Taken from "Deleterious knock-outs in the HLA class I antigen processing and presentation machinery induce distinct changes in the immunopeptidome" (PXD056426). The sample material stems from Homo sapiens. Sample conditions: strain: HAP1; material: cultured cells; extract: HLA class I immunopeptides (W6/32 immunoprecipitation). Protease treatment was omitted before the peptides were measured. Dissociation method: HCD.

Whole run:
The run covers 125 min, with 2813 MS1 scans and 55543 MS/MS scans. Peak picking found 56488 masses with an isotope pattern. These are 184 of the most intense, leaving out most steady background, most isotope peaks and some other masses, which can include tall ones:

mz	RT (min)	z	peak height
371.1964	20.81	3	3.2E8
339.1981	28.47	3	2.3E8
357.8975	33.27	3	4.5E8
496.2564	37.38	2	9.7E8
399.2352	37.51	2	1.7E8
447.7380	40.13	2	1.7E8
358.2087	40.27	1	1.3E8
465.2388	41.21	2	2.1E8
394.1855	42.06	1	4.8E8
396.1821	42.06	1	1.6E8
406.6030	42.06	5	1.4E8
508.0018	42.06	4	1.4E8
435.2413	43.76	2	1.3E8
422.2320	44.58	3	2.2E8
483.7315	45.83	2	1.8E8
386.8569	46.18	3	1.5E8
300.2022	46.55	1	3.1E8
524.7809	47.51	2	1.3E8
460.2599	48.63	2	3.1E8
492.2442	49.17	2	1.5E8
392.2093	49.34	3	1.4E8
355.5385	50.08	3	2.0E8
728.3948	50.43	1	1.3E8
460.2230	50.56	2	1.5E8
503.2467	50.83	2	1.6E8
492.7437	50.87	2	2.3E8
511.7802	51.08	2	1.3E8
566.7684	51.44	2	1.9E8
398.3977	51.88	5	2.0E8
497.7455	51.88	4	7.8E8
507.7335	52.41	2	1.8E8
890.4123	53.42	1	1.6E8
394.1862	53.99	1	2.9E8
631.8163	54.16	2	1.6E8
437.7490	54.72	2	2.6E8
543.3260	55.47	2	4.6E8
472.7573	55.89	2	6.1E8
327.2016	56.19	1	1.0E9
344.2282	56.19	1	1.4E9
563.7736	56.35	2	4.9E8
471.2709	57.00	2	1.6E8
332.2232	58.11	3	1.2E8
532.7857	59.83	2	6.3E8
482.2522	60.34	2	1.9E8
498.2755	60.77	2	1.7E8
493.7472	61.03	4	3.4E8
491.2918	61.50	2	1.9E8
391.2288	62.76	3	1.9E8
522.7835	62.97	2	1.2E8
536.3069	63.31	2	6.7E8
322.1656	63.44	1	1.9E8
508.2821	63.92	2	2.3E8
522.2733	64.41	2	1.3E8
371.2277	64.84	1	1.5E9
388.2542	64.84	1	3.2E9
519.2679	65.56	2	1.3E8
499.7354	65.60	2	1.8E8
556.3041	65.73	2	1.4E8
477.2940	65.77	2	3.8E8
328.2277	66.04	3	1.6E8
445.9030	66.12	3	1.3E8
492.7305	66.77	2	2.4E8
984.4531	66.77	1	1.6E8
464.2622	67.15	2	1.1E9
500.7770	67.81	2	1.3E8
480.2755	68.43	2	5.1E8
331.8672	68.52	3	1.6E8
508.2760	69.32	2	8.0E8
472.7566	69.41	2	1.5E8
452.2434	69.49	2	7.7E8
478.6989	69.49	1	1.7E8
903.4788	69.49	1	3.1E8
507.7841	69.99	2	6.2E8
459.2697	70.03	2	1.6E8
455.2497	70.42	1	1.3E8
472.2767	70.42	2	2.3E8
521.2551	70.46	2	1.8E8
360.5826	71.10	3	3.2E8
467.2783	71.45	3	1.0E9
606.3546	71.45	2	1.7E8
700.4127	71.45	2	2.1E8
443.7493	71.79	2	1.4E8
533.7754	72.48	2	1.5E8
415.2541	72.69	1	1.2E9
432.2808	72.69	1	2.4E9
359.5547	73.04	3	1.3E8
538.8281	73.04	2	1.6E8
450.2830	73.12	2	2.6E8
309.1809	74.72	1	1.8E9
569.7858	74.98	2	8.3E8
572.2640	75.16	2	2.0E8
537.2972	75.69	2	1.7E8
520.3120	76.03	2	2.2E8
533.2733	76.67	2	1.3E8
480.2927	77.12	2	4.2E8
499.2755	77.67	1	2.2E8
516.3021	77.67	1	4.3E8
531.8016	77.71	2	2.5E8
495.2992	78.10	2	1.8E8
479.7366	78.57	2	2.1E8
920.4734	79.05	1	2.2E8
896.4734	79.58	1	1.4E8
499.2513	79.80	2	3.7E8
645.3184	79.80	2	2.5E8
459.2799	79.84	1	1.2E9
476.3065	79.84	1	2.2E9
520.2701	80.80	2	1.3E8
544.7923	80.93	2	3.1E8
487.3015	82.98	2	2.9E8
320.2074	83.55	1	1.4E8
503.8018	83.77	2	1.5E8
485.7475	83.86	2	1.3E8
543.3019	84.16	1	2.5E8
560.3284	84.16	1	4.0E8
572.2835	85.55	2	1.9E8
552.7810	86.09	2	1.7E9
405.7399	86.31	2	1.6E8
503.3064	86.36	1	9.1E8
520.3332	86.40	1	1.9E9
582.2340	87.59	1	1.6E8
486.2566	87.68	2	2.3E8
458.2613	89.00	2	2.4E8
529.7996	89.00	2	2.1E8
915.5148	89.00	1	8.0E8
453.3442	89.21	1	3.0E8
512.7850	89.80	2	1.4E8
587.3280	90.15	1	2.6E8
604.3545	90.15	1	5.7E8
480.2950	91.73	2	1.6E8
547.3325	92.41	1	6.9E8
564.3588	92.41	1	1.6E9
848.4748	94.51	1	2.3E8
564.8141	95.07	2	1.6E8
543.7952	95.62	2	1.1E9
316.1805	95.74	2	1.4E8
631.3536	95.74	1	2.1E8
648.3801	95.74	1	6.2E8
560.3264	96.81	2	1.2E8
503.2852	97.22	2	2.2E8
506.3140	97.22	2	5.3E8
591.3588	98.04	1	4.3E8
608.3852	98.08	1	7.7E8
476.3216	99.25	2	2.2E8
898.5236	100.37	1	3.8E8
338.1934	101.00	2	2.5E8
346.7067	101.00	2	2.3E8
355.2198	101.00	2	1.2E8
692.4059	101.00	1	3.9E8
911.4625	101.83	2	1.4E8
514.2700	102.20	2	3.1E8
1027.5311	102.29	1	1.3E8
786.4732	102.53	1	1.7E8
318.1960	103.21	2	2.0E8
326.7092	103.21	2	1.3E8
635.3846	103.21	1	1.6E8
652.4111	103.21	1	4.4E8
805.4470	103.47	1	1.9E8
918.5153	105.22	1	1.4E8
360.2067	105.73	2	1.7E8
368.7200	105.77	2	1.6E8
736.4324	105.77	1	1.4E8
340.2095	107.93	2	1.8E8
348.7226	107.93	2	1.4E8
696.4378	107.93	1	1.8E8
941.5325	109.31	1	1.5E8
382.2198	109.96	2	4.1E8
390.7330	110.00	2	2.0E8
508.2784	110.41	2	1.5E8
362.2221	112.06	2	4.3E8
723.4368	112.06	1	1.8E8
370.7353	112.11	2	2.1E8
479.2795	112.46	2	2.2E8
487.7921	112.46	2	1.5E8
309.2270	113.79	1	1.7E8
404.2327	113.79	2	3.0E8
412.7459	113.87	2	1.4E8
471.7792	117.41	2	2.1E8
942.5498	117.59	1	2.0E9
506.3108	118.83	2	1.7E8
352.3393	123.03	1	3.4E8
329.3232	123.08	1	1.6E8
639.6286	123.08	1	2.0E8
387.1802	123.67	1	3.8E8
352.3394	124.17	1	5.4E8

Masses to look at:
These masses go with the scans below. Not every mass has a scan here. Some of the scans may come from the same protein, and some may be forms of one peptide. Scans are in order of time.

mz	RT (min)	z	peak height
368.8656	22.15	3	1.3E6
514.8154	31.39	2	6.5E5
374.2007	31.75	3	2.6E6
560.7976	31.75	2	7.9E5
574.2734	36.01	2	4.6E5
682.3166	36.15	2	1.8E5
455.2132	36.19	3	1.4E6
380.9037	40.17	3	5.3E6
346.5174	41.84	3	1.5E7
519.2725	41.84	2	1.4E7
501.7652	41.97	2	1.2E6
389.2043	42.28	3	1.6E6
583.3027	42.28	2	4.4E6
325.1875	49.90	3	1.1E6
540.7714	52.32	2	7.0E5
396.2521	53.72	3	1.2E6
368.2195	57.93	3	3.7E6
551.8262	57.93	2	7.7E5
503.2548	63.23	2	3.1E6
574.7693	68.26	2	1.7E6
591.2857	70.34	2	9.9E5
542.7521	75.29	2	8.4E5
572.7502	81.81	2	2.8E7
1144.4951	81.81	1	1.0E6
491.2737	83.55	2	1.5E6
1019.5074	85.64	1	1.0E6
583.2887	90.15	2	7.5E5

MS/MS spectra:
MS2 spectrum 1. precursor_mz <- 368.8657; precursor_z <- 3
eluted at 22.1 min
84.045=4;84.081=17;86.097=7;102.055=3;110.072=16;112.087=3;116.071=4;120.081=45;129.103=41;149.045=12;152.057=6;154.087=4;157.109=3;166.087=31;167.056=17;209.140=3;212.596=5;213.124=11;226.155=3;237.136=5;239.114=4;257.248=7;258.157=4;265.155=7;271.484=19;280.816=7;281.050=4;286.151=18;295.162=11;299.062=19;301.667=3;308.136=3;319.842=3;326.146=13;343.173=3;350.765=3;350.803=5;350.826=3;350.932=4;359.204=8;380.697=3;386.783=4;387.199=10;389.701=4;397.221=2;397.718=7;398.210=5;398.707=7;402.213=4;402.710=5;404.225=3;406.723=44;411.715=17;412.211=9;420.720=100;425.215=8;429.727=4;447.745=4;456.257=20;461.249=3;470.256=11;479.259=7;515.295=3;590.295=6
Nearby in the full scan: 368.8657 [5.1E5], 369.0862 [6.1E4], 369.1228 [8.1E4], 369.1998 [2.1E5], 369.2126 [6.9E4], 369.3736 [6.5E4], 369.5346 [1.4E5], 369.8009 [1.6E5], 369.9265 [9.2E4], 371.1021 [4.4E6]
Peak identities:
immonium E-H2O 84.045
immonium K-NH3 84.081
immonium E 102.055
immonium H 110.072
immonium R-NH3 112.087
immonium F 120.081
y1 166.087
int HV-CO 209.140
int HV 237.136
int TH 239.114
a2 258.157
y2 265.155
b2 286.151
b5++ 301.667
int STH-H2O 308.136
int STH 326.146
a3 359.204
b3 387.199
y3 402.213
b7-H2O++ 411.715
b7-NH3++ 412.211
b7++ 420.720
int STHV 425.215
b8-H2O++ 461.249
b8++ 470.256
b4 515.295
y5 590.295
Plausible peptides:
* RETKSTHVF 0.99
Protein: Cadherin EGF LAG seven-pass G-type receptor 2 (CELSR2, Q9HCU4)

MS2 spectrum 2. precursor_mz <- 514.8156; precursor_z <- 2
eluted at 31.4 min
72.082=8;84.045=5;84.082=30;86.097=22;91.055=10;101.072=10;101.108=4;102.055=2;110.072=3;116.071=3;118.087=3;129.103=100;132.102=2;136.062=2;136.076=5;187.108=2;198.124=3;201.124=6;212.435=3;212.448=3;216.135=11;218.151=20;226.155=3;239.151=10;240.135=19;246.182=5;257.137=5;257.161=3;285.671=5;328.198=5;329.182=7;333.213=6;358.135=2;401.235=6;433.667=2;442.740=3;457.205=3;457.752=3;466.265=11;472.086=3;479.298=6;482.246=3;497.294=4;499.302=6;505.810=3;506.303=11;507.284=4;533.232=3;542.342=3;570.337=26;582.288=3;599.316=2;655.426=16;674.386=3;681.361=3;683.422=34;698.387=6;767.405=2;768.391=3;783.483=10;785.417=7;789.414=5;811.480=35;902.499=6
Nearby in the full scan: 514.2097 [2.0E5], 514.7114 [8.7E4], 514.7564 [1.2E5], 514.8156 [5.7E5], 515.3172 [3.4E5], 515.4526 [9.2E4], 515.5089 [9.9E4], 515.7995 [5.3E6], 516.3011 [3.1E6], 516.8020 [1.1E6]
Peak identities:
immonium Q-NH3 84.045
immonium K-NH3 84.082
immonium L/I 86.097
immonium Q 101.072
immonium K 101.108
y2-NH3 201.124
y2 218.151
b5++ 285.671
y3-H2O 328.198
y3-NH3 329.182
b6-H2O++ 333.213
b4 499.302
parent-H2O++ 505.810
parent-NH3++ 506.303
a5 542.342
b5 570.337
a6 655.426
b6 683.422
a7 783.483
b7 811.480
Plausible peptides:
* RLTQAIQKA 0.98
Protein: Small ribosomal subunit protein mS40 (MRPS18B, Q9Y676)
Further peaks fit a co-eluting peptide: KLDNQVSKV, 2+, precursor 515.80. Ions: y1 118.087, y2 246.182, b5 599.316, y6 674.386, b6 698.387, b7 785.417, y7 789.414, y8 902.499

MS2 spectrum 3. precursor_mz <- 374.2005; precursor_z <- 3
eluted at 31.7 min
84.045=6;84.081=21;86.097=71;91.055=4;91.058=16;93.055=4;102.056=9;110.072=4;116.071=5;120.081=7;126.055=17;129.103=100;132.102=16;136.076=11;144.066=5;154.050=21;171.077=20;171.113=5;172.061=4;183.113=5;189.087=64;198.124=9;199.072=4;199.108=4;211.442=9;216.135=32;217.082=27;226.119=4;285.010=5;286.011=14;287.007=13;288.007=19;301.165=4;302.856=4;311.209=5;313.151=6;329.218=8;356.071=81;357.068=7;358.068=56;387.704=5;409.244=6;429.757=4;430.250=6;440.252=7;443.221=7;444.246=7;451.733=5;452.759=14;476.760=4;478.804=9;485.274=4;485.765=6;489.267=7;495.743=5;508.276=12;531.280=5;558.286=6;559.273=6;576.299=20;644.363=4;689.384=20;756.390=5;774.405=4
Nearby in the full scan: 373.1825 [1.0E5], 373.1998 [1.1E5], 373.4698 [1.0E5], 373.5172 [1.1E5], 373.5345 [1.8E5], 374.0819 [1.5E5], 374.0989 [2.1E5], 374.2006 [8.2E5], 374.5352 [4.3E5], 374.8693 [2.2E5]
Peak identities:
immonium E-H2O 84.045
immonium K-NH3 84.081
immonium L/I 86.097
immonium E 102.056
y1 132.102
a2 189.087
b2-H2O 199.072
b2 217.082
int SKL-H2O 311.209
int SKL 329.218
y7++ 409.244
y8-NH3++ 444.246
y8++ 452.759
y4 489.267
y9-H2O++ 508.276
y5-H2O 558.286
y5-NH3 559.273
y5 576.299
y6 689.384
Plausible peptides:
* SESKLSKDNL 0.99
Protein: U3 small nucleolar RNA-associated protein 18 homolog (UTP18, Q9Y5J1)

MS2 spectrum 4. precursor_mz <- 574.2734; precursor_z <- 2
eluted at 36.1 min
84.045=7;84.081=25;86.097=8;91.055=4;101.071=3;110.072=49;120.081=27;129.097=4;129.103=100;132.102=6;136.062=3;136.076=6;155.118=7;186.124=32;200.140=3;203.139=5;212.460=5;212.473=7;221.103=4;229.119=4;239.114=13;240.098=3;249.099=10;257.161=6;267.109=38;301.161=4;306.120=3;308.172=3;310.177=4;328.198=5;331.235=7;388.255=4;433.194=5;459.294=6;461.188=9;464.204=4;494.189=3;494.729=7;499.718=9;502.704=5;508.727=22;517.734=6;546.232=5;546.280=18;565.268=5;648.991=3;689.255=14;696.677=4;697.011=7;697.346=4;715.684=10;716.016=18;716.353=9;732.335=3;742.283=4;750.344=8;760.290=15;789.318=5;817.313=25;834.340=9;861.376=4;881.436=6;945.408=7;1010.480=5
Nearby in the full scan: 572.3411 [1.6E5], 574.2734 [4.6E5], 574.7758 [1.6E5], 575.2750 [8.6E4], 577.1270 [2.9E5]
Peak identities:
immonium E-H2O 84.045
immonium K-NH3 84.081
immonium L/I 86.097
immonium H 110.072
y1 132.102
immonium Y 136.076
y2 203.139
a2 239.114
b2-H2O 249.099
int AGK 257.161
b2 267.109
int AGKA 328.198
y3 331.235
y4 388.255
y5 459.294
b9-H2O++ 464.204
b10-H2O++ 499.718
b10++ 508.727
parent-H2O++ 565.268
b6 689.255
b7-H2O 742.283
b7 760.290
a8 789.318
b8 817.313
y9 881.436
b9 945.408
y10 1010.480
Plausible peptides:
* HESGYDAGKAL 0.99
Protein: Arginine-glutamic acid dipeptide repeats protein (RERE, Q9P2R6)

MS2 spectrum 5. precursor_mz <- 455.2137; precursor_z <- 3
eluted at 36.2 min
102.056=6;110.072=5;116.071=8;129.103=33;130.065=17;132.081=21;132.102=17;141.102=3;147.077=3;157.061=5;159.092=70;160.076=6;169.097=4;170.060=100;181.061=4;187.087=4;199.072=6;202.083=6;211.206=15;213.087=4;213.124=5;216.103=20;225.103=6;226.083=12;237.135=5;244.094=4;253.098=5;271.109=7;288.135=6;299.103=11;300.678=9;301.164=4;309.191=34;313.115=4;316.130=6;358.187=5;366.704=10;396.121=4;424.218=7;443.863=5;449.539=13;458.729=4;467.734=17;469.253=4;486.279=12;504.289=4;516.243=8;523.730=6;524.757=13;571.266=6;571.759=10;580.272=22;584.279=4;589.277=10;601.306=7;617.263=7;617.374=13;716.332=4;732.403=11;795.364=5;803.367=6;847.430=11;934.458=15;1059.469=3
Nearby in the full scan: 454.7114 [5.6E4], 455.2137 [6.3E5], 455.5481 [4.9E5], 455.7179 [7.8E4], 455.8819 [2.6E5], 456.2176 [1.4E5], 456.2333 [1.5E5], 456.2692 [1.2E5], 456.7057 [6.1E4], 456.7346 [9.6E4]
Peak identities:
immonium E 102.056
y1 132.102
immonium W 159.092
int NS 202.083
int EN-H2O 226.083
int EN 244.094
a2 288.135
y5-NH3++ 300.678
y5++ 309.191
b2 316.130
y6-NH3++ 358.187
y6++ 366.704
y7++ 424.218
parent-NH3+++ 449.539
y8-H2O++ 458.729
y8++ 467.734
int SRNK 486.279
y9-NH3++ 516.243
y9++ 524.757
y10-H2O++ 580.272
y10++ 589.277
y5 617.374
y6 732.403
y7 847.430
y8 934.458
Plausible peptides:
* WENSDDSRNKL 0.99
Protein: Echinoderm microtubule-associated protein-like 4 (EML4, Q9HC35)

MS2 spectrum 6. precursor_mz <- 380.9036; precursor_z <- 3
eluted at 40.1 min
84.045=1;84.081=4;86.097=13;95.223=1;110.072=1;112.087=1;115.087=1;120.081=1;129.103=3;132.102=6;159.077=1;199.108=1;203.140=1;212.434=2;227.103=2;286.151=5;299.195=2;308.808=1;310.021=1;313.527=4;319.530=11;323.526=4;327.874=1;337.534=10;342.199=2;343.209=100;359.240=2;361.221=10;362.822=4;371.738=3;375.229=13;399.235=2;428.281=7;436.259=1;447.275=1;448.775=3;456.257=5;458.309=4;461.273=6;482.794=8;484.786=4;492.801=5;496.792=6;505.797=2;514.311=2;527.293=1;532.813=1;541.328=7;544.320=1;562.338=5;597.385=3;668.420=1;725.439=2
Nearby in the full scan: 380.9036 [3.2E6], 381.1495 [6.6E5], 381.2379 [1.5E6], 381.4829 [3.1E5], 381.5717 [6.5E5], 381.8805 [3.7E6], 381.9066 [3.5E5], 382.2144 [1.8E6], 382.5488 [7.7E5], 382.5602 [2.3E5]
Peak identities:
immonium E-H2O 84.045
immonium L/I 86.097
immonium R-NH3 112.087
y1 132.102
y2 203.140
b2 286.151
y5-NH3++ 299.195
b6++ 342.199
y3 359.240
y7++ 371.738
parent-NH3+++ 375.229
b3 399.235
y8++ 428.281
b4 456.257
y4 458.309
b8-NH3++ 461.273
y9++ 492.801
b9-NH3++ 496.792
b5 527.293
y5-NH3 597.385
y6-NH3 668.420
y7-NH3 725.439
Plausible peptides:
* RELGARVRAL 0.99
Protein: DNA replication factor Cdt1 (CDT1, Q9H211)

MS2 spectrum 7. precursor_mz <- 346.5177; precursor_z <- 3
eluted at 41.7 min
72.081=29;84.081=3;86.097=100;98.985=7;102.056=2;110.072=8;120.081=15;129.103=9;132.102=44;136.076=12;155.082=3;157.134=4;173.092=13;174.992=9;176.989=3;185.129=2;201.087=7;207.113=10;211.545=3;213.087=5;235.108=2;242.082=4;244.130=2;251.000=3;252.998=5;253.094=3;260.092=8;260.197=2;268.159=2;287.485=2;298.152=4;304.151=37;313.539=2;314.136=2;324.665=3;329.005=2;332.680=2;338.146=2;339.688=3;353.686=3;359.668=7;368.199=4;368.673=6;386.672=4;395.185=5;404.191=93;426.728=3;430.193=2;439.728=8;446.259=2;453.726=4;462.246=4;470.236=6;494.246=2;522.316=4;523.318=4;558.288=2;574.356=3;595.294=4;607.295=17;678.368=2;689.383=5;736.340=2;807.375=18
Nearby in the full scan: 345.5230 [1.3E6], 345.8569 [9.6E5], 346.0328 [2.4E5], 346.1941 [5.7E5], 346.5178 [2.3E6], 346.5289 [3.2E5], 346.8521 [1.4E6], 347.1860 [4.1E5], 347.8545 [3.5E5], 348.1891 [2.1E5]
Peak identities:
immonium V 72.081
immonium L/I 86.097
immonium E 102.056
immonium H 110.072
y1 132.102
a2 173.092
b2 201.087
int PD 213.087
b5++ 298.152
int TPD 314.136
b3 338.146
b7-H2O++ 395.185
b7++ 404.191
b8++ 453.726
int RTPD 470.236
b4 494.246
b5 595.294
b7 807.375
Plausible peptides:
* AEHRTPDVL 0.99
Protein: Stress-induced-phosphoprotein 1 (STIP1, P31948)

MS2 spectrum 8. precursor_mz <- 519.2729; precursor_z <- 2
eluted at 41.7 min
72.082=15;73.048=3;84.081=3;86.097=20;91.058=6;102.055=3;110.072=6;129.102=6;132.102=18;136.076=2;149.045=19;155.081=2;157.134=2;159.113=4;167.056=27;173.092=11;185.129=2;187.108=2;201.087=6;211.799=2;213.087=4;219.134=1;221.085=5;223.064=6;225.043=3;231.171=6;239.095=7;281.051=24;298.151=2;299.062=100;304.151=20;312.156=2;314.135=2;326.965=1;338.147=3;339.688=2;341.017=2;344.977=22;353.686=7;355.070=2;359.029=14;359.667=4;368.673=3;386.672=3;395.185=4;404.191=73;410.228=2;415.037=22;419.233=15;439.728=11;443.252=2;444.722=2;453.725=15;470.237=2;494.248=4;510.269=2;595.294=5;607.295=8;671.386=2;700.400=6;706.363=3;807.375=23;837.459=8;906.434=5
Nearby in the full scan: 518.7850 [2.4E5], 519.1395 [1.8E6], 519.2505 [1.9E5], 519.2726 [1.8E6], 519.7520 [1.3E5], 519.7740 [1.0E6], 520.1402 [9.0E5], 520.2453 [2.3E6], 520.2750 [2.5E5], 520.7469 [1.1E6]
The same neutral mass as scan 7, in a different charge state and at about the same time. Shared peaks include that scan's b3, b4, b5, b5++, b7, b7++, b8++ and y1.
Peak identities:
immonium V 72.082
immonium L/I 86.097
immonium E 102.055
immonium H 110.072
y1 132.102
a2 173.092
b2 201.087
int PD 213.087
y2 231.171
b5++ 298.151
int PDV 312.156
int TPD 314.135
b3 338.147
b7-H2O++ 395.185
b7++ 404.191
y7-H2O++ 410.228
y7++ 419.233
y4 443.252
b8-H2O++ 444.722
b8++ 453.725
int RTPD 470.237
b4 494.248
parent-H2O++ 510.269
b5 595.294
y6 700.400
b7 807.375
y7 837.459
Plausible peptides:
* AEHRTPDVL 0.99
Protein: Stress-induced-phosphoprotein 1 (STIP1, P31948)

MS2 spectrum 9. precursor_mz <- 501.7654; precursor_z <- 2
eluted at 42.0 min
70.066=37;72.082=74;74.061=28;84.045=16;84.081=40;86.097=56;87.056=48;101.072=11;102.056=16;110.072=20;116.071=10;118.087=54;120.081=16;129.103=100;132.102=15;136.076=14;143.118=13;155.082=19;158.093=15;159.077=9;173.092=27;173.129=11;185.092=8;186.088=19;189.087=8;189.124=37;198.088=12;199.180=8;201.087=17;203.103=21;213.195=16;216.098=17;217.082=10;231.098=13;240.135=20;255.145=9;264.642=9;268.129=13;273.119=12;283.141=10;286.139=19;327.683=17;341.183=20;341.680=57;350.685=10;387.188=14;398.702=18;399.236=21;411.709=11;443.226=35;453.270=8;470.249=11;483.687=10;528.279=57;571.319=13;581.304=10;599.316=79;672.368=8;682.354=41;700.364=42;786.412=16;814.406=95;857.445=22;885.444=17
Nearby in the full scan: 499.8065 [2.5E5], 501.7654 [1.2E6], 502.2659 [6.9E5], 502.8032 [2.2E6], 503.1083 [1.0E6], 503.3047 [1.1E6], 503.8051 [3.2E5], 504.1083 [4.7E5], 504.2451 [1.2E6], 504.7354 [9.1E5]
Peak identities:
immonium V 72.082
immonium T 74.061
immonium E-H2O 84.045
immonium L/I 86.097
immonium N 87.056
immonium E 102.056
y1 118.087
int AT-H2O 155.082
int NA-CO 158.093
int AT 173.092
int NA 186.088
y2 189.124
int TN-H2O 198.088
int EA 201.087
int TN 216.098
b4++ 264.642
y3-NH3 286.139
b6-H2O++ 341.680
b6++ 350.685
y4-NH3 387.188
b7-H2O++ 398.702
b3 399.236
b8++ 443.226
b4 528.279
a5 571.319
b5-H2O 581.304
b5 599.316
a6 672.368
b6-H2O 682.354
b6 700.364
a7 786.412
b7 814.406
a8 857.445
b8 885.444
Plausible peptides:
* REIEATNAV 0.99
Protein: RanBP2-like and GRIP domain-containing protein 3 (RGPD3, A6NKT7) (or a close relative)

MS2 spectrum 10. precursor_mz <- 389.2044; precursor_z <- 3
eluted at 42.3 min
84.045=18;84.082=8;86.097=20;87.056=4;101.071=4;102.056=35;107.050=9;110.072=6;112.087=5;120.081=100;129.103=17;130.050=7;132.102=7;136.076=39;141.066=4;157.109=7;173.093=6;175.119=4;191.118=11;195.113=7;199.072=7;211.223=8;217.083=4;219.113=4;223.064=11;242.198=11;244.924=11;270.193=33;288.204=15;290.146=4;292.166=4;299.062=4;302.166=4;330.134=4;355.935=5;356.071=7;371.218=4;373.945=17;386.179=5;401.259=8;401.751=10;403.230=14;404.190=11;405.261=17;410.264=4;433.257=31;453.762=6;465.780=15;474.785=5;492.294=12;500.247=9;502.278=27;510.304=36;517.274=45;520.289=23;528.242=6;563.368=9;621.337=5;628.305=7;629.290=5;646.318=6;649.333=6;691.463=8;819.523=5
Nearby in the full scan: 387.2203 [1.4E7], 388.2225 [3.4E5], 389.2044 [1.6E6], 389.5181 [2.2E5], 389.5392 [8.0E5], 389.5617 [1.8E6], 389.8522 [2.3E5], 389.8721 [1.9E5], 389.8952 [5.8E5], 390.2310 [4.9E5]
Peak identities:
immonium E-H2O 84.045
immonium L/I 86.097
immonium N 87.056
immonium E 102.056
immonium R-NH3 112.087
y1 132.102
immonium Y 136.076
a2 242.198
b2 270.193
y2 288.204
int NDR 386.179
y3 403.230
a3 405.261
b3 433.257
a4 492.294
y4-NH3 500.247
b4-H2O 502.278
y4 517.274
b4 520.289
a5 621.337
y5-H2O 628.305
y5-NH3 629.290
y5 646.318
b5 649.333
Plausible peptides:
* RLYSENDRL 0.99
Protein: Coiled-coil domain-containing protein 77 (CCDC77, Q9BR77)

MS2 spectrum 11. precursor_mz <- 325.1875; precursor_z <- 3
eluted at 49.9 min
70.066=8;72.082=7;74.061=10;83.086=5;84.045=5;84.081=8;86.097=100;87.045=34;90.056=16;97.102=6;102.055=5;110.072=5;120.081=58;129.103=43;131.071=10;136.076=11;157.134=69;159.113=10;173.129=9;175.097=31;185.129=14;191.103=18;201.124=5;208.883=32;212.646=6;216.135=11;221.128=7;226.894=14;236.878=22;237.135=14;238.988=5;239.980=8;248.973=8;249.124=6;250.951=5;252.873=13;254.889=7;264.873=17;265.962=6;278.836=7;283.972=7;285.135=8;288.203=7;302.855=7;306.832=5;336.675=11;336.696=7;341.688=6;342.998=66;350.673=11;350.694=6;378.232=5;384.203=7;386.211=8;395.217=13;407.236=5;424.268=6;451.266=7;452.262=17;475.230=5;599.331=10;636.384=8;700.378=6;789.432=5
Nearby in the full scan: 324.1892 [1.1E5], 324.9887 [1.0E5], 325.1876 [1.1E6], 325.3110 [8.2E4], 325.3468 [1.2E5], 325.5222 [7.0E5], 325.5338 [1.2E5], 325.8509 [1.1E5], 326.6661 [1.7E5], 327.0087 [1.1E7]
Peak identities:
immonium V 72.082
immonium T 74.061
immonium K-NH3 84.081
immonium L/I 86.097
y1 90.056
immonium H 110.072
immonium F 120.081
a2 157.134
b2 185.129
y2 191.103
int VHF 384.203
y7-H2O++ 386.211
y7++ 395.217
int SKVH 452.262
y4 475.230
b6 636.384
y7 789.432
Plausible peptides:
* ALSKVHFTA 0.99
Protein: Staphylococcal nuclease domain-containing protein 1 (SND1, Q7KZF4)

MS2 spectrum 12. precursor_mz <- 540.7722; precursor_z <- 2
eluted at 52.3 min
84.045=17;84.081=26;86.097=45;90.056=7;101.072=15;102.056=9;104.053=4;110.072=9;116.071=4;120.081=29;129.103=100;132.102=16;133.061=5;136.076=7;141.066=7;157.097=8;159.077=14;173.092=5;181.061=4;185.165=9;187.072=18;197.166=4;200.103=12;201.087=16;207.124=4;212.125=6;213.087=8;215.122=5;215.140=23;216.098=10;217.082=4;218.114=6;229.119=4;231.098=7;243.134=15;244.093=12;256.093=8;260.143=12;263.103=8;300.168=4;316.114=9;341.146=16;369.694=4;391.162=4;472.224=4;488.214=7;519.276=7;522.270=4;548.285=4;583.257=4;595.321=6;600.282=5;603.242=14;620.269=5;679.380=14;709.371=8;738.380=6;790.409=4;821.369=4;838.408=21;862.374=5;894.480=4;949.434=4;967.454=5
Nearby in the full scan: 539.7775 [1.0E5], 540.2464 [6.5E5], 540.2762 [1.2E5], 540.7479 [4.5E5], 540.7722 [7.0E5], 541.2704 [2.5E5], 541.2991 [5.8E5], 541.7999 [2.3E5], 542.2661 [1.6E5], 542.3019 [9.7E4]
Peak identities:
immonium E-H2O 84.045
immonium L/I 86.097
immonium E 102.056
y1 132.102
immonium Y 136.076
a2 215.140
b2 243.134
y5 595.321
y6 709.371
y7 838.408
b8 949.434
y8 967.454
Plausible peptides:
* LEENGYRSL 0.99
Protein: Oxysterol-binding protein 1 (OSBP, P22059)

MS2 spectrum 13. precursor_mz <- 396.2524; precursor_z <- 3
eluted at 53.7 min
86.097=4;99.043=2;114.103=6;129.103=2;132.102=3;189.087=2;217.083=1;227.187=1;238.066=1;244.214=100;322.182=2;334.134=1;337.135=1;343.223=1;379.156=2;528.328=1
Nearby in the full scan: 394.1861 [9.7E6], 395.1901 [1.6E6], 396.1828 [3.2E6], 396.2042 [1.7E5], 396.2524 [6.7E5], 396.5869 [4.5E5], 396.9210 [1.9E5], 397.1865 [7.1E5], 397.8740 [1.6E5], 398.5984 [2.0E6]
Peak identities:
immonium L/I 86.097
y1 132.102
a2 189.087
b2 217.083
b9++ 528.328
Plausible peptides:
* SEEKKIKVIL 0.60
Protein: Tyrosine-protein kinase JAK1 (JAK1, P23458), if the peptide is right

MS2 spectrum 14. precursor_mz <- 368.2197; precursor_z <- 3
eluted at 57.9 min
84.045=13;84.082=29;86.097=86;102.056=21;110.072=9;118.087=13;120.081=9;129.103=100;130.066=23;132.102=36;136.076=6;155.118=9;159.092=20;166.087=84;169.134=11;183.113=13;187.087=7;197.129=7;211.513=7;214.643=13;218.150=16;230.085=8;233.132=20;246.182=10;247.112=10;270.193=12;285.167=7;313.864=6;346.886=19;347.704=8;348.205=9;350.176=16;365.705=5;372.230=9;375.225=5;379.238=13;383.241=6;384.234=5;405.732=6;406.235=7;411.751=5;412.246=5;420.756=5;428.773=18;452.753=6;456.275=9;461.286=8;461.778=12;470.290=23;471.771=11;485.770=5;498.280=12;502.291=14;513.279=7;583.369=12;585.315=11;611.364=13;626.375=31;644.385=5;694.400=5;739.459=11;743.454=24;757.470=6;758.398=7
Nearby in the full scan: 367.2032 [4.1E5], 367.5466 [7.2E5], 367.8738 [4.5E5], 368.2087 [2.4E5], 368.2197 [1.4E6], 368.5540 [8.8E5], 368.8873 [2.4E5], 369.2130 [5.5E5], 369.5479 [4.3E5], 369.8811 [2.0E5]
Peak identities:
immonium K-NH3 84.082
immonium L/I 86.097
y1 118.087
b2-CH4SO 183.113
y2 246.182
b2 247.112
parent-CH4SO+++ 346.886
y7++ 372.230
y8++ 428.773
y9-CH4SO++ 470.290
y9++ 502.291
y7 743.454
Plausible peptides:
* VM[Oxidation]LGGRNIKV 0.99
Protein: Poly(U)-binding-splicing factor PUF60 (PUF60, Q9UHX1)

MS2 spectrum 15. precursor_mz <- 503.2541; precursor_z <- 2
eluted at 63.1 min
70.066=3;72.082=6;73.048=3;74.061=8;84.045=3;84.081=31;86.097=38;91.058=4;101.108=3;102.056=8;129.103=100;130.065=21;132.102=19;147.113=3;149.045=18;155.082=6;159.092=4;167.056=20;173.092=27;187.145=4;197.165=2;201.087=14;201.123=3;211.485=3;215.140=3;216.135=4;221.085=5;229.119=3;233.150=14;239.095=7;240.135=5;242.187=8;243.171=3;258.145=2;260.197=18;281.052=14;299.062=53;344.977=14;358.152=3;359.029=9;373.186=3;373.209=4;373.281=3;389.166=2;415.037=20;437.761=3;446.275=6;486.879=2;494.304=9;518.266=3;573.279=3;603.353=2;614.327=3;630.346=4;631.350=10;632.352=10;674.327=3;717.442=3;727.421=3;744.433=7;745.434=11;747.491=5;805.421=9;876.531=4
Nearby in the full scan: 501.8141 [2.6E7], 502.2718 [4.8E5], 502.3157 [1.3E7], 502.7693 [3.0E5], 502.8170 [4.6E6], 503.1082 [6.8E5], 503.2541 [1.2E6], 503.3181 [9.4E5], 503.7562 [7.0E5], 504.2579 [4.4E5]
Peak identities:
immonium T 74.061
immonium E-H2O 84.045
immonium K-NH3 84.081
immonium L/I 86.097
immonium K 101.108
immonium E 102.056
y1 132.102
immonium W 159.092
a2 173.092
b2 201.087
y2-H2O 215.140
y2 233.150
y7 805.421
Plausible peptides:
* AESKNGWTL 0.90
Protein: Oxysterol-binding protein 1 (OSBP, P22059)

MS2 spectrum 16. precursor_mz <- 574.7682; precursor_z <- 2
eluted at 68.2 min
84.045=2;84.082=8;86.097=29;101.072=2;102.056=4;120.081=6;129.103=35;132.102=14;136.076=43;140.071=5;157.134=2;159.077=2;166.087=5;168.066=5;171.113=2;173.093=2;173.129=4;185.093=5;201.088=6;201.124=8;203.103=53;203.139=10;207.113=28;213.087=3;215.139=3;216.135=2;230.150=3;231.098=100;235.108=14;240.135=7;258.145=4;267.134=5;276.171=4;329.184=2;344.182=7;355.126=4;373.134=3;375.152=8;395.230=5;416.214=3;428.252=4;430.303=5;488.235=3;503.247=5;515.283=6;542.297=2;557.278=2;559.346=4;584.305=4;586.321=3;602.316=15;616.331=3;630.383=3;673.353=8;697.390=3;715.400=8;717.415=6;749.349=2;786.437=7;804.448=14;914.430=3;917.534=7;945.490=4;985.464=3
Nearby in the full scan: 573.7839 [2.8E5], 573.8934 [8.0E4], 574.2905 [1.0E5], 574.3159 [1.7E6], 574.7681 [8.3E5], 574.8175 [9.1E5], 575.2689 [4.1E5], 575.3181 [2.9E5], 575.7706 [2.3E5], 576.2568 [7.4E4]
Peak identities:
immonium E-H2O 84.045
immonium K-NH3 84.082
immonium E 102.056
immonium F 120.081
immonium Y 136.076
y1 166.087
a2 207.113
b2 235.108
y2 267.134
y3 395.230
y4 542.297
y7 914.430
y8 985.464
Plausible peptides:
* YAEENFKTF 0.99
Protein: T-box transcription factor TBX1 (TBX1, O43435)
Further peaks fit a co-eluting peptide: TEISSAEKVAL, 2+, precursor 574.32. Ions: y1 132.102, y2 203.139, b2 231.098, b3 344.182, y4 430.303, y5 559.346, y6 630.383, y7 717.415, y8 804.448, y9 917.534, b9 945.490

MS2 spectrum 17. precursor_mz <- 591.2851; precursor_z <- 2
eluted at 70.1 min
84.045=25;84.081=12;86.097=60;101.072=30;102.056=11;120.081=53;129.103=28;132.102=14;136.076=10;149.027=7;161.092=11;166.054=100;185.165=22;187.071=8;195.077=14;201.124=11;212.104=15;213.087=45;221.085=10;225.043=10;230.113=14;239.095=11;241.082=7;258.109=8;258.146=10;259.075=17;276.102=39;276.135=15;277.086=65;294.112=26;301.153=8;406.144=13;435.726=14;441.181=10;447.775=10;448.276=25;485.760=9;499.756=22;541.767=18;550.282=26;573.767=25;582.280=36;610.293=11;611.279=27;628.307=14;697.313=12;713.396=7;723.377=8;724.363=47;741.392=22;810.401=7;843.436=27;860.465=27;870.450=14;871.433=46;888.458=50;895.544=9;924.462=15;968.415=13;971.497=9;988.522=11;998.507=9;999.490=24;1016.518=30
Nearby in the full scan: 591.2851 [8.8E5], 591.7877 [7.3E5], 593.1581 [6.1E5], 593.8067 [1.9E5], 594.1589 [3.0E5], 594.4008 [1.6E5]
Peak identities:
immonium E-H2O 84.045
immonium L/I 86.097
a1 101.072
immonium E 102.056
immonium F 120.081
y1 166.054
a2 230.113
b2-NH3 241.082
b2 258.109
y2-H2O 276.102
int FQ 276.135
y2-NH3 277.086
y2 294.112
b7-H2O++ 435.726
y3 441.181
b8-H2O++ 499.756
parent-H2O++ 582.280
b5-H2O 610.293
b5-NH3 611.279
b5 628.307
a6 713.396
b6-H2O 723.377
b6-NH3 724.363
b6 741.392
a7 860.465
b7-H2O 870.450
b7-NH3 871.433
b7 888.458
y7 924.462
a8 988.522
b8-H2O 998.507
b8-NH3 999.490
b8 1016.518
Plausible peptides:
* QEVRDLFQM[Oxidation] 0.99
Protein: Uridine-cytidine kinase 2 (UCK2, Q9BZX2)

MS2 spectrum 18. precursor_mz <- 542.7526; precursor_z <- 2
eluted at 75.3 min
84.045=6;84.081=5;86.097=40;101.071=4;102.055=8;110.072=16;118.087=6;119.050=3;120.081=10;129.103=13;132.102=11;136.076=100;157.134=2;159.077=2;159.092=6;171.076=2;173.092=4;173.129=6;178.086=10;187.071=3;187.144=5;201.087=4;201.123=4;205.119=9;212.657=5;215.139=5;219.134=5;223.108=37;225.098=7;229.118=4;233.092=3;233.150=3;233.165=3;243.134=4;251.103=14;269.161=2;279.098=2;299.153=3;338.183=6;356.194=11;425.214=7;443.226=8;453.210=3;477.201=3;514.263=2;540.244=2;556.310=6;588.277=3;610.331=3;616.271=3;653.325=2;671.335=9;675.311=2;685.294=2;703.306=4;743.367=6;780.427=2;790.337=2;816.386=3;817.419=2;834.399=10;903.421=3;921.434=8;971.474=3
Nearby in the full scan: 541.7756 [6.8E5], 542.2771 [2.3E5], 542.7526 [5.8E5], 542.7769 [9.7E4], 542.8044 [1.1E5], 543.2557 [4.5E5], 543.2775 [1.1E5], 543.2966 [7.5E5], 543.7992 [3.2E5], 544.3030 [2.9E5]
Peak identities:
immonium L/I 86.097
immonium H 110.072
y1 132.102
immonium Y 136.076
y2-H2O 201.123
y2 219.134
a2 223.108
int SH 225.098
int DL 229.118
b2-H2O 233.092
b2 251.103
int YD 279.098
y3-H2O 338.183
y3 356.194
y4-H2O 425.214
y4 443.226
int DLSH 453.210
b8++ 477.201
y5 556.310
y6-H2O 653.325
y6 671.335
y7-H2O 816.386
y7 834.399
y8-H2O 903.421
y8 921.434
Plausible peptides:
* YSYDLSHSL 0.99
Protein: Polyphosphoinositide phosphatase (FIG4, Q92562)

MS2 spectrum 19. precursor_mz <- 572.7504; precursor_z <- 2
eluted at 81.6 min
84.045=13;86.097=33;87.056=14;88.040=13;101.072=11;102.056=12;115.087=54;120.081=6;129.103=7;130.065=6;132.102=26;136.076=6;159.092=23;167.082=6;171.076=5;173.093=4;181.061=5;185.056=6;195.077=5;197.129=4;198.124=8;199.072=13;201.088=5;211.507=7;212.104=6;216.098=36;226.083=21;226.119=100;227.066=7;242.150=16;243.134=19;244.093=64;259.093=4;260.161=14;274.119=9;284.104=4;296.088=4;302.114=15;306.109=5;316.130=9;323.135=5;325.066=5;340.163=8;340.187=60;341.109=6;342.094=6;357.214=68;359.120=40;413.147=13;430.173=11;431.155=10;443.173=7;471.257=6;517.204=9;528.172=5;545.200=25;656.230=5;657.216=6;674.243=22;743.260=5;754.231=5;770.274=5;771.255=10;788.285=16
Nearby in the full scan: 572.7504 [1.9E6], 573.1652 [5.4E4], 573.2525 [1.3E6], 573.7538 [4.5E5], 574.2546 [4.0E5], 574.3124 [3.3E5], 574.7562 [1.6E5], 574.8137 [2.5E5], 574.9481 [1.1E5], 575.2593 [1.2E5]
Peak identities:
immonium E-H2O 84.045
immonium L/I 86.097
a1 87.056
immonium D 88.040
immonium Q 101.072
immonium E 102.056
y1 132.102
immonium W 159.092
int PQ-CO 198.124
int NP 212.104
a2 216.098
b2-H2O 226.083
int PQ 226.119
b2-NH3 227.066
y2-H2O 242.150
y2-NH3 243.134
b2 244.093
y2 260.161
int DW-CO 274.119
int DW 302.114
int WE 316.130
int NPQ 340.163
y3-NH3 340.187
b3-H2O 341.109
b3-NH3 342.094
y3 357.214
b3 359.120
int EDW-H2O 413.147
int WEN 430.173
int EDW 431.155
y4 471.257
a4 517.204
b4-NH3 528.172
b4 545.200
b5-H2O 656.230
b5-NH3 657.216
b5 674.243
b6-H2O 770.274
b6-NH3 771.255
b6 788.285
Plausible peptides:
* NEDWENPQL 0.99
Protein: G2/mitotic-specific cyclin-B2 (CCNB2, O95067)

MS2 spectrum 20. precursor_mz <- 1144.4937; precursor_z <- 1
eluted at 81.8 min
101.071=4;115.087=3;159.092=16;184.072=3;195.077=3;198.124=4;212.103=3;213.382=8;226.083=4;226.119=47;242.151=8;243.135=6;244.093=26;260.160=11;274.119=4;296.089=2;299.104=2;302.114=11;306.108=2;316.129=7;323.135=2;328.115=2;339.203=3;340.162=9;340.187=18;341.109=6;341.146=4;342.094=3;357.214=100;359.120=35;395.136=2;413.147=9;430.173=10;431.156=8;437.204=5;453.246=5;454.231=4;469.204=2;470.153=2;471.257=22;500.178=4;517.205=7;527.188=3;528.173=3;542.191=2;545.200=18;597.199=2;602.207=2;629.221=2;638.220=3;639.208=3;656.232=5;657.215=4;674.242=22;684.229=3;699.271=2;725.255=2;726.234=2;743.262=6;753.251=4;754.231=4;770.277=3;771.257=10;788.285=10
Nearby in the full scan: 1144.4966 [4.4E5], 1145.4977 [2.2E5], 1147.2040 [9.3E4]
Same neutral mass as scan 19, at another charge and at about the same time. The peaks in common include that scan's b2, b3, b4, b5, b6, y2, y3 and y4.
Peak identities:
immonium Q 101.071
immonium W 159.092
int PQ-CO 198.124
int NP 212.103
int PQ 226.119
y2-H2O 242.151
b2 244.093
y2 260.160
int DW-CO 274.119
int DW 302.114
int WE 316.129
int ENP-H2O 323.135
y3-H2O 339.203
int NPQ 340.162
int ENP 341.146
y3 357.214
b3 359.120
int EDW-H2O 413.147
int WEN 430.173
int EDW 431.156
y4-H2O 453.246
y4-NH3 454.231
int ENPQ 469.204
y4 471.257
a4 517.205
b4-H2O 527.188
b4-NH3 528.173
b4 545.200
b5-H2O 656.232
b5-NH3 657.215
b5 674.242
b6-H2O 770.277
b6-NH3 771.257
b6 788.285
Plausible peptides:
* NEDWENPQL 0.99
Protein: G2/mitotic-specific cyclin-B2 (CCNB2, O95067)

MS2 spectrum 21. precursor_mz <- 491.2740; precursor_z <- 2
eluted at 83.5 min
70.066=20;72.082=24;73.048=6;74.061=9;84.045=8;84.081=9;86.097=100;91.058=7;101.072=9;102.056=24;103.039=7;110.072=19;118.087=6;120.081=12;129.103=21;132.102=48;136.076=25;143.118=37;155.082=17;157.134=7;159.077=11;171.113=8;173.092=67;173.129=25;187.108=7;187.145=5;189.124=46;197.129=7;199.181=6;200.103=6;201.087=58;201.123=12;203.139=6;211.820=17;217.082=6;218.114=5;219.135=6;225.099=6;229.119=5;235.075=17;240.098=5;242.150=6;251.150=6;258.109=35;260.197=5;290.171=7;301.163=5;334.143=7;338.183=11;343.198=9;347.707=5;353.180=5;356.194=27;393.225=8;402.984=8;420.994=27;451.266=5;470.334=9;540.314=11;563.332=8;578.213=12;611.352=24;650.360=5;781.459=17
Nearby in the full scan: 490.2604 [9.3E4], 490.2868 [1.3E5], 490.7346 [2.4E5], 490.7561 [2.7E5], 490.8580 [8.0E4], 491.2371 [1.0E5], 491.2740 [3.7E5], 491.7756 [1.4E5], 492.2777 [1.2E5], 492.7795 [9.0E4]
Peak identities:
immonium E-H2O 84.045
immonium L/I 86.097
immonium E 102.056
immonium H 110.072
y1 132.102
int GL-CO 143.118
int GL 171.113
a2 173.092
b2 201.087
y2-H2O 201.123
y2 219.135
int HS 225.099
b3-H2O 240.098
int GLA 242.150
int LH 251.150
b3 258.109
y3-H2O 338.183
b4-H2O 353.180
y3 356.194
int AALH 393.225
y4-H2O 451.266
y5 540.314
y6 611.352
y8 781.459
Plausible peptides:
* AEGLAALHSL 0.99
Protein: MMS19 nucleotide excision repair protein homolog (MMS19, Q96T76)

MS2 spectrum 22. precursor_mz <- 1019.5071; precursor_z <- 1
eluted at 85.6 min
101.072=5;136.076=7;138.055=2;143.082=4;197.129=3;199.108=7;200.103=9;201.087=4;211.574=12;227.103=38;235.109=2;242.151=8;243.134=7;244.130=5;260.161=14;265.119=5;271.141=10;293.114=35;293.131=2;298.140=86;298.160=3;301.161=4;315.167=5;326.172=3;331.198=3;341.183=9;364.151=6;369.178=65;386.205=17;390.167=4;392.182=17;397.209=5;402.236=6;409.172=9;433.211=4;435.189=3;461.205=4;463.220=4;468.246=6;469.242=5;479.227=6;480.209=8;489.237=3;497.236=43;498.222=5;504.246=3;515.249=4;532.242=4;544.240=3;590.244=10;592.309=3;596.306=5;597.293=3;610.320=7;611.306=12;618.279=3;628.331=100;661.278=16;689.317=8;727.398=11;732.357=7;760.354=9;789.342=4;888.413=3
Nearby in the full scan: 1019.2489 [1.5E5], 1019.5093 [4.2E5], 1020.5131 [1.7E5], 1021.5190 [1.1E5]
Peak identities:
immonium Q 101.072
immonium Y 136.076
y2-H2O 242.151
y2 260.161
a2 265.119
int AAQ 271.141
b2 293.114
int PEA 298.140
int EVP 326.172
y3 331.198
int PEAA 369.178
b3 392.182
int VPEA 397.209
y4 402.236
b4 489.237
int PEAAQ 497.236
y6-H2O 610.320
y6-NH3 611.306
b5 618.279
y6 628.331
b6 689.317
y7 727.398
a7 732.357
b7 760.354
b8 888.413
Plausible peptides:
* YEVPEAAQL 0.99
Protein: Poly(U)-binding-splicing factor PUF60 (PUF60, Q9UHX1)

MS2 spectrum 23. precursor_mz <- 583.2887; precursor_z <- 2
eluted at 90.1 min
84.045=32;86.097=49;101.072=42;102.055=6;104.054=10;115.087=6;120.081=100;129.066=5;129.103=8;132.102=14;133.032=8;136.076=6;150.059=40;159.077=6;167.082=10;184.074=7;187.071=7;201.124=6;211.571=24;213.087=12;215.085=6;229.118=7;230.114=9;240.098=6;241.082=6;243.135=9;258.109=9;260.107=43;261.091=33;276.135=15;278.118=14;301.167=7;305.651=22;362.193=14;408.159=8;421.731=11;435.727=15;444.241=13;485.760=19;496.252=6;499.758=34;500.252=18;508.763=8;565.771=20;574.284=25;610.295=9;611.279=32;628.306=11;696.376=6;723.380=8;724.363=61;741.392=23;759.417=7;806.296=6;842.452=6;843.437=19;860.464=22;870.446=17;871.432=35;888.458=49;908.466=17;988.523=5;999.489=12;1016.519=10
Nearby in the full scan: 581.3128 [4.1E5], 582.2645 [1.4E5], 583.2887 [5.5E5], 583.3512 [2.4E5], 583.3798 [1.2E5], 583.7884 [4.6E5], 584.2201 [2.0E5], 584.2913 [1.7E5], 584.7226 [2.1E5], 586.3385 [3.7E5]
Against scan 17, the neutral mass is about 15.99 Da lighter. Shared peaks include scan 17's b2, b5, b6, b7 and b8. Moved by the same mass: that scan's y1 to 150.059, y2 to 278.118, y7 to 908.466.
Peak identities:
immonium E-H2O 84.045
immonium L/I 86.097
a1 101.072
immonium E 102.055
immonium M 104.054
immonium F 120.081
y1 150.059
int EV-CO 201.124
int EV 229.118
a2 230.114
b2-H2O 240.098
b2-NH3 241.082
b2 258.109
y2-H2O 260.107
y2-NH3 261.091
int FQ 276.135
y2 278.118
b5-H2O++ 305.651
b6-H2O++ 362.193
y3-NH3 408.159
b7-H2O++ 435.727
b4-NH3 496.252
b8-H2O++ 499.758
b8-NH3++ 500.252
b8++ 508.763
parent-H2O++ 574.284
b5-H2O 610.295
b5-NH3 611.279
b5 628.306
b6-H2O 723.380
b6-NH3 724.363
b6 741.392
a7 860.464
b7-H2O 870.446
b7-NH3 871.432
b7 888.458
y7 908.466
a8 988.523
b8-NH3 999.489
b8 1016.519
Plausible peptides:
* QEVRDLFQM 0.99
Protein: Uridine-cytidine kinase 2 (UCK2, Q9BZX2)

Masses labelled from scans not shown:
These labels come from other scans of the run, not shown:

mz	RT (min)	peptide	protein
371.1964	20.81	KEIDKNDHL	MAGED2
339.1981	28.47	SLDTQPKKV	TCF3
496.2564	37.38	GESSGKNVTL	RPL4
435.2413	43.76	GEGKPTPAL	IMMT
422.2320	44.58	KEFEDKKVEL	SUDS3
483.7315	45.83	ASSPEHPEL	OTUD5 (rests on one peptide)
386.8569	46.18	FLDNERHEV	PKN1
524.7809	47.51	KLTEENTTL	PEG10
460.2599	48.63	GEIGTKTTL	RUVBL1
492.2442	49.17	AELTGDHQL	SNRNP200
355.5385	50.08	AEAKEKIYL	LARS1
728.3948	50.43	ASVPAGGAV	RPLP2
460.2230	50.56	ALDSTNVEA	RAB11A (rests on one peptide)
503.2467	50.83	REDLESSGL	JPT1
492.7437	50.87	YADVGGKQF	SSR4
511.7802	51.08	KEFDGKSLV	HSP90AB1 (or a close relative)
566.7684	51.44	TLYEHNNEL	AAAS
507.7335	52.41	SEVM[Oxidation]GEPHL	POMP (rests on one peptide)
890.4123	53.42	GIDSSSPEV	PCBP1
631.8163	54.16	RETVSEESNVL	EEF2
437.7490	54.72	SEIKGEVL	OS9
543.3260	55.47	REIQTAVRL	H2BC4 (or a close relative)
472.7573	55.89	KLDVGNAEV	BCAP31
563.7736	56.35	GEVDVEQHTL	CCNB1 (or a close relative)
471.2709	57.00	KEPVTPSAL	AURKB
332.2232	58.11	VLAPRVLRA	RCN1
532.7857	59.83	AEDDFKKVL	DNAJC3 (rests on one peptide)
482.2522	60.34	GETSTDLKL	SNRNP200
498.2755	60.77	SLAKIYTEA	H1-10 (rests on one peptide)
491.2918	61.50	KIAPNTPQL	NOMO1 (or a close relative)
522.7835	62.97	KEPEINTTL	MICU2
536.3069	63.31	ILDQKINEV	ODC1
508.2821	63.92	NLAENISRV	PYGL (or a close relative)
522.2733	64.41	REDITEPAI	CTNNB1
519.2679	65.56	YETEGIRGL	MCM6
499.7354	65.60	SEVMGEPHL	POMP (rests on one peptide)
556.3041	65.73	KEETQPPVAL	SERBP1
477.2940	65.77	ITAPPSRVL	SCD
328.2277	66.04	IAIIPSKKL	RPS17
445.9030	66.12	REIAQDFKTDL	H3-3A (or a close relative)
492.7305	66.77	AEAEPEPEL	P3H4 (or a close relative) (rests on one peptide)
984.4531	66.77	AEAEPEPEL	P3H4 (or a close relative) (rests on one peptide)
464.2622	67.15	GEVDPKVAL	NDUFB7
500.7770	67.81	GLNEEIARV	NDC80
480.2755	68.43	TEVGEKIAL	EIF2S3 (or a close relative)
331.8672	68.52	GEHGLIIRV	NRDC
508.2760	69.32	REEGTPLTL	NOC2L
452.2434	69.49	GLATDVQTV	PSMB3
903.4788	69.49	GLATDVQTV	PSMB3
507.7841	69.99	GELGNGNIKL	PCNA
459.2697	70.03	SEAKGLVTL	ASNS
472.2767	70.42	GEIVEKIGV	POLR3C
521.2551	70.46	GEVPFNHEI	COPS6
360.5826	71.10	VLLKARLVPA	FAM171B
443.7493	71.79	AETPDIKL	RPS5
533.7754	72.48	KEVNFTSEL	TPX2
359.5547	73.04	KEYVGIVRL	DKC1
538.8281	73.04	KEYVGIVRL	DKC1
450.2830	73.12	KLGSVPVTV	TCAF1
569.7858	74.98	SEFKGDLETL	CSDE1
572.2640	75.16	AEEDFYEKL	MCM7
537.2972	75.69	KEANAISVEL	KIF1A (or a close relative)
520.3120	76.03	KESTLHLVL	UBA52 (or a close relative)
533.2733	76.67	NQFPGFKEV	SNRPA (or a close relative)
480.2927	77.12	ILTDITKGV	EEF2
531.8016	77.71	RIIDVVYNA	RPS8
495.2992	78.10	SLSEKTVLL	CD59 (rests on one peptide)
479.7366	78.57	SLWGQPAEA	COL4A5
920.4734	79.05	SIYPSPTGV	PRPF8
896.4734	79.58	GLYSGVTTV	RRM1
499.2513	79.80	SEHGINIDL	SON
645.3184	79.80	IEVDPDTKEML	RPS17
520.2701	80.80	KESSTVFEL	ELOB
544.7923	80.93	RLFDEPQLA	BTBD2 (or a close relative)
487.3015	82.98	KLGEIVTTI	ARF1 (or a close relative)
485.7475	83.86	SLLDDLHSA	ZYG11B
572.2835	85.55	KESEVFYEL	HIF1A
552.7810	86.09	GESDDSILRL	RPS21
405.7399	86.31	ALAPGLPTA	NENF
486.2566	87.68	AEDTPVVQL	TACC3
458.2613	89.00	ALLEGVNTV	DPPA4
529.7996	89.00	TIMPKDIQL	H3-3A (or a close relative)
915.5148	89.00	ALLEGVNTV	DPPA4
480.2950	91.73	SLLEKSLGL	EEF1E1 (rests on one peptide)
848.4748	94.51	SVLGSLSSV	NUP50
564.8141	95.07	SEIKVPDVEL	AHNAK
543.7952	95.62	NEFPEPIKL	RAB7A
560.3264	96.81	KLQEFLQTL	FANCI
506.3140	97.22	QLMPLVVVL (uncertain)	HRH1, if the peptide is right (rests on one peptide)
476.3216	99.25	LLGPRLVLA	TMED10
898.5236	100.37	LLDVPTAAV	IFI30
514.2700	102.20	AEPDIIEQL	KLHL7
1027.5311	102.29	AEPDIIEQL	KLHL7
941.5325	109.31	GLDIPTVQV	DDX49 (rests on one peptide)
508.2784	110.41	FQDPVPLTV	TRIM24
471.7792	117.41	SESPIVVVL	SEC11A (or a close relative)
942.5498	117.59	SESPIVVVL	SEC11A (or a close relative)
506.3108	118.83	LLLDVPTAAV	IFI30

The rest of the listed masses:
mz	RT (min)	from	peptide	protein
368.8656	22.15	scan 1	RETKSTHVF	CELSR2
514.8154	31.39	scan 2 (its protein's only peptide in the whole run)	RLTQAIQKA	MRPS18B (rests on one peptide)
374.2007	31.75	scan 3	SESKLSKDNL	UTP18
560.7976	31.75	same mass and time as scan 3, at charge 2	SESKLSKDNL	UTP18
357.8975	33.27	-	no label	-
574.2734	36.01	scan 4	HESGYDAGKAL	RERE
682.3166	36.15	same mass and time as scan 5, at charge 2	WENSDDSRNKL	EML4
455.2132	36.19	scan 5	WENSDDSRNKL	EML4
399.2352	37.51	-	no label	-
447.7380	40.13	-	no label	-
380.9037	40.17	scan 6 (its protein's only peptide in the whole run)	RELGARVRAL	CDT1 (rests on one peptide)
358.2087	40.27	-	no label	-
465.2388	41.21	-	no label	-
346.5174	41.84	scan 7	AEHRTPDVL	STIP1
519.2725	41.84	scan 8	AEHRTPDVL	STIP1
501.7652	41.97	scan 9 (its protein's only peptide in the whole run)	REIEATNAV	RGPD3 (or a close relative) (rests on one peptide)
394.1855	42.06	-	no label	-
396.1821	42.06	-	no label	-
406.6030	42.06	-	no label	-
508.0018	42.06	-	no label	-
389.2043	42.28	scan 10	RLYSENDRL	CCDC77
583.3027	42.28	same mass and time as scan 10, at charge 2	RLYSENDRL	CCDC77
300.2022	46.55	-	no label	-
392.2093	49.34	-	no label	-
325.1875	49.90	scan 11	ALSKVHFTA	SND1
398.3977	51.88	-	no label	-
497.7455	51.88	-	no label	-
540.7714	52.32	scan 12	LEENGYRSL	OSBP
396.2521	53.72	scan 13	SEEKKIKVIL (uncertain)	JAK1, if the peptide is right
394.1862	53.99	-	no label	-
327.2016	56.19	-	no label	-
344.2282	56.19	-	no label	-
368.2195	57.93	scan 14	VM[Oxidation]LGGRNIKV	PUF60
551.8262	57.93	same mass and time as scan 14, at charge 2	VM[Oxidation]LGGRNIKV	PUF60
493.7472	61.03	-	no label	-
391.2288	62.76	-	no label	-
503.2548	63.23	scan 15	AESKNGWTL	OSBP
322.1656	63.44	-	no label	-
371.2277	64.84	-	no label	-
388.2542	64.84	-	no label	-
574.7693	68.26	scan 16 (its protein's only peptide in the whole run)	YAEENFKTF	TBX1 (rests on one peptide)
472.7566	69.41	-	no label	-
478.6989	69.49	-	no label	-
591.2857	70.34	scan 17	QEVRDLFQM[Oxidation]	UCK2
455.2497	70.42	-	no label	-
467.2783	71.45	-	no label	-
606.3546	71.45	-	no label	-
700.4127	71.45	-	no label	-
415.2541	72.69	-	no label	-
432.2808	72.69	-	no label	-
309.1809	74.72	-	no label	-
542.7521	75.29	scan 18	YSYDLSHSL	FIG4
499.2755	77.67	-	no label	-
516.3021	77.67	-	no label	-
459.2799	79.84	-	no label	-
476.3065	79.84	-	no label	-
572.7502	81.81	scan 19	NEDWENPQL	CCNB2
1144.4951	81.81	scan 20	NEDWENPQL	CCNB2
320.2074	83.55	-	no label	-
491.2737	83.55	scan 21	AEGLAALHSL	MMS19
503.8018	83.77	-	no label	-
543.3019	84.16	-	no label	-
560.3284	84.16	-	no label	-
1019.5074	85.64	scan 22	YEVPEAAQL	PUF60
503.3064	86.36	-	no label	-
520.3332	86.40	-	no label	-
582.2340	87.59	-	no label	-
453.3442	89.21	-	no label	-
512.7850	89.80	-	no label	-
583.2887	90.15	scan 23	QEVRDLFQM	UCK2
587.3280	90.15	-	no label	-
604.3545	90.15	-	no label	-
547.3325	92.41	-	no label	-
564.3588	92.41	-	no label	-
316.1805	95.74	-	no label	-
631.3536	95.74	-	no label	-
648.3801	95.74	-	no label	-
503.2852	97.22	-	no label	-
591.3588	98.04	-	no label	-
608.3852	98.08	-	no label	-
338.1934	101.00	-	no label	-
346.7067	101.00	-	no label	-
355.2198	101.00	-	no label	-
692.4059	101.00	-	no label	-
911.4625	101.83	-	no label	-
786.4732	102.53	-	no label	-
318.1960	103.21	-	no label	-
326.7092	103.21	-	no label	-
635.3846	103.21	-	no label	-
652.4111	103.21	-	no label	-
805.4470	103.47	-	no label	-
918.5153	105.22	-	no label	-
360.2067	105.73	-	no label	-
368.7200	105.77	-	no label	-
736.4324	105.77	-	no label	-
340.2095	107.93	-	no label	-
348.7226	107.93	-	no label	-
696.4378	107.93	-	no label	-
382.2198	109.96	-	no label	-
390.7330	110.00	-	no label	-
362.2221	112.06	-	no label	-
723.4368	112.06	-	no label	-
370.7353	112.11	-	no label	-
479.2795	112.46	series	probably an ethoxylated polymer, one of a series 44.026 Da apart in neutral mass	-
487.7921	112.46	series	probably an ethoxylated polymer, one of a series 44.026 Da apart in neutral mass	-
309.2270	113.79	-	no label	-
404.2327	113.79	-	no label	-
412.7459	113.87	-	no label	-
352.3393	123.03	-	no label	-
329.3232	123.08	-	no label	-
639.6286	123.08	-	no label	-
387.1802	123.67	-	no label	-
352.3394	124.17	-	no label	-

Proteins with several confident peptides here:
- Scans 12 and 15: 2 peptides of Oxysterol-binding protein 1 (OSBP, P22059). These scans cover residues 508-516 and 531-539 of its 807 residues.
- Scans 14 and 22: 2 peptides of Poly(U)-binding-splicing factor PUF60 (PUF60, Q9UHX1). These scans cover residues 177-185 and 193-202 of its 559 residues.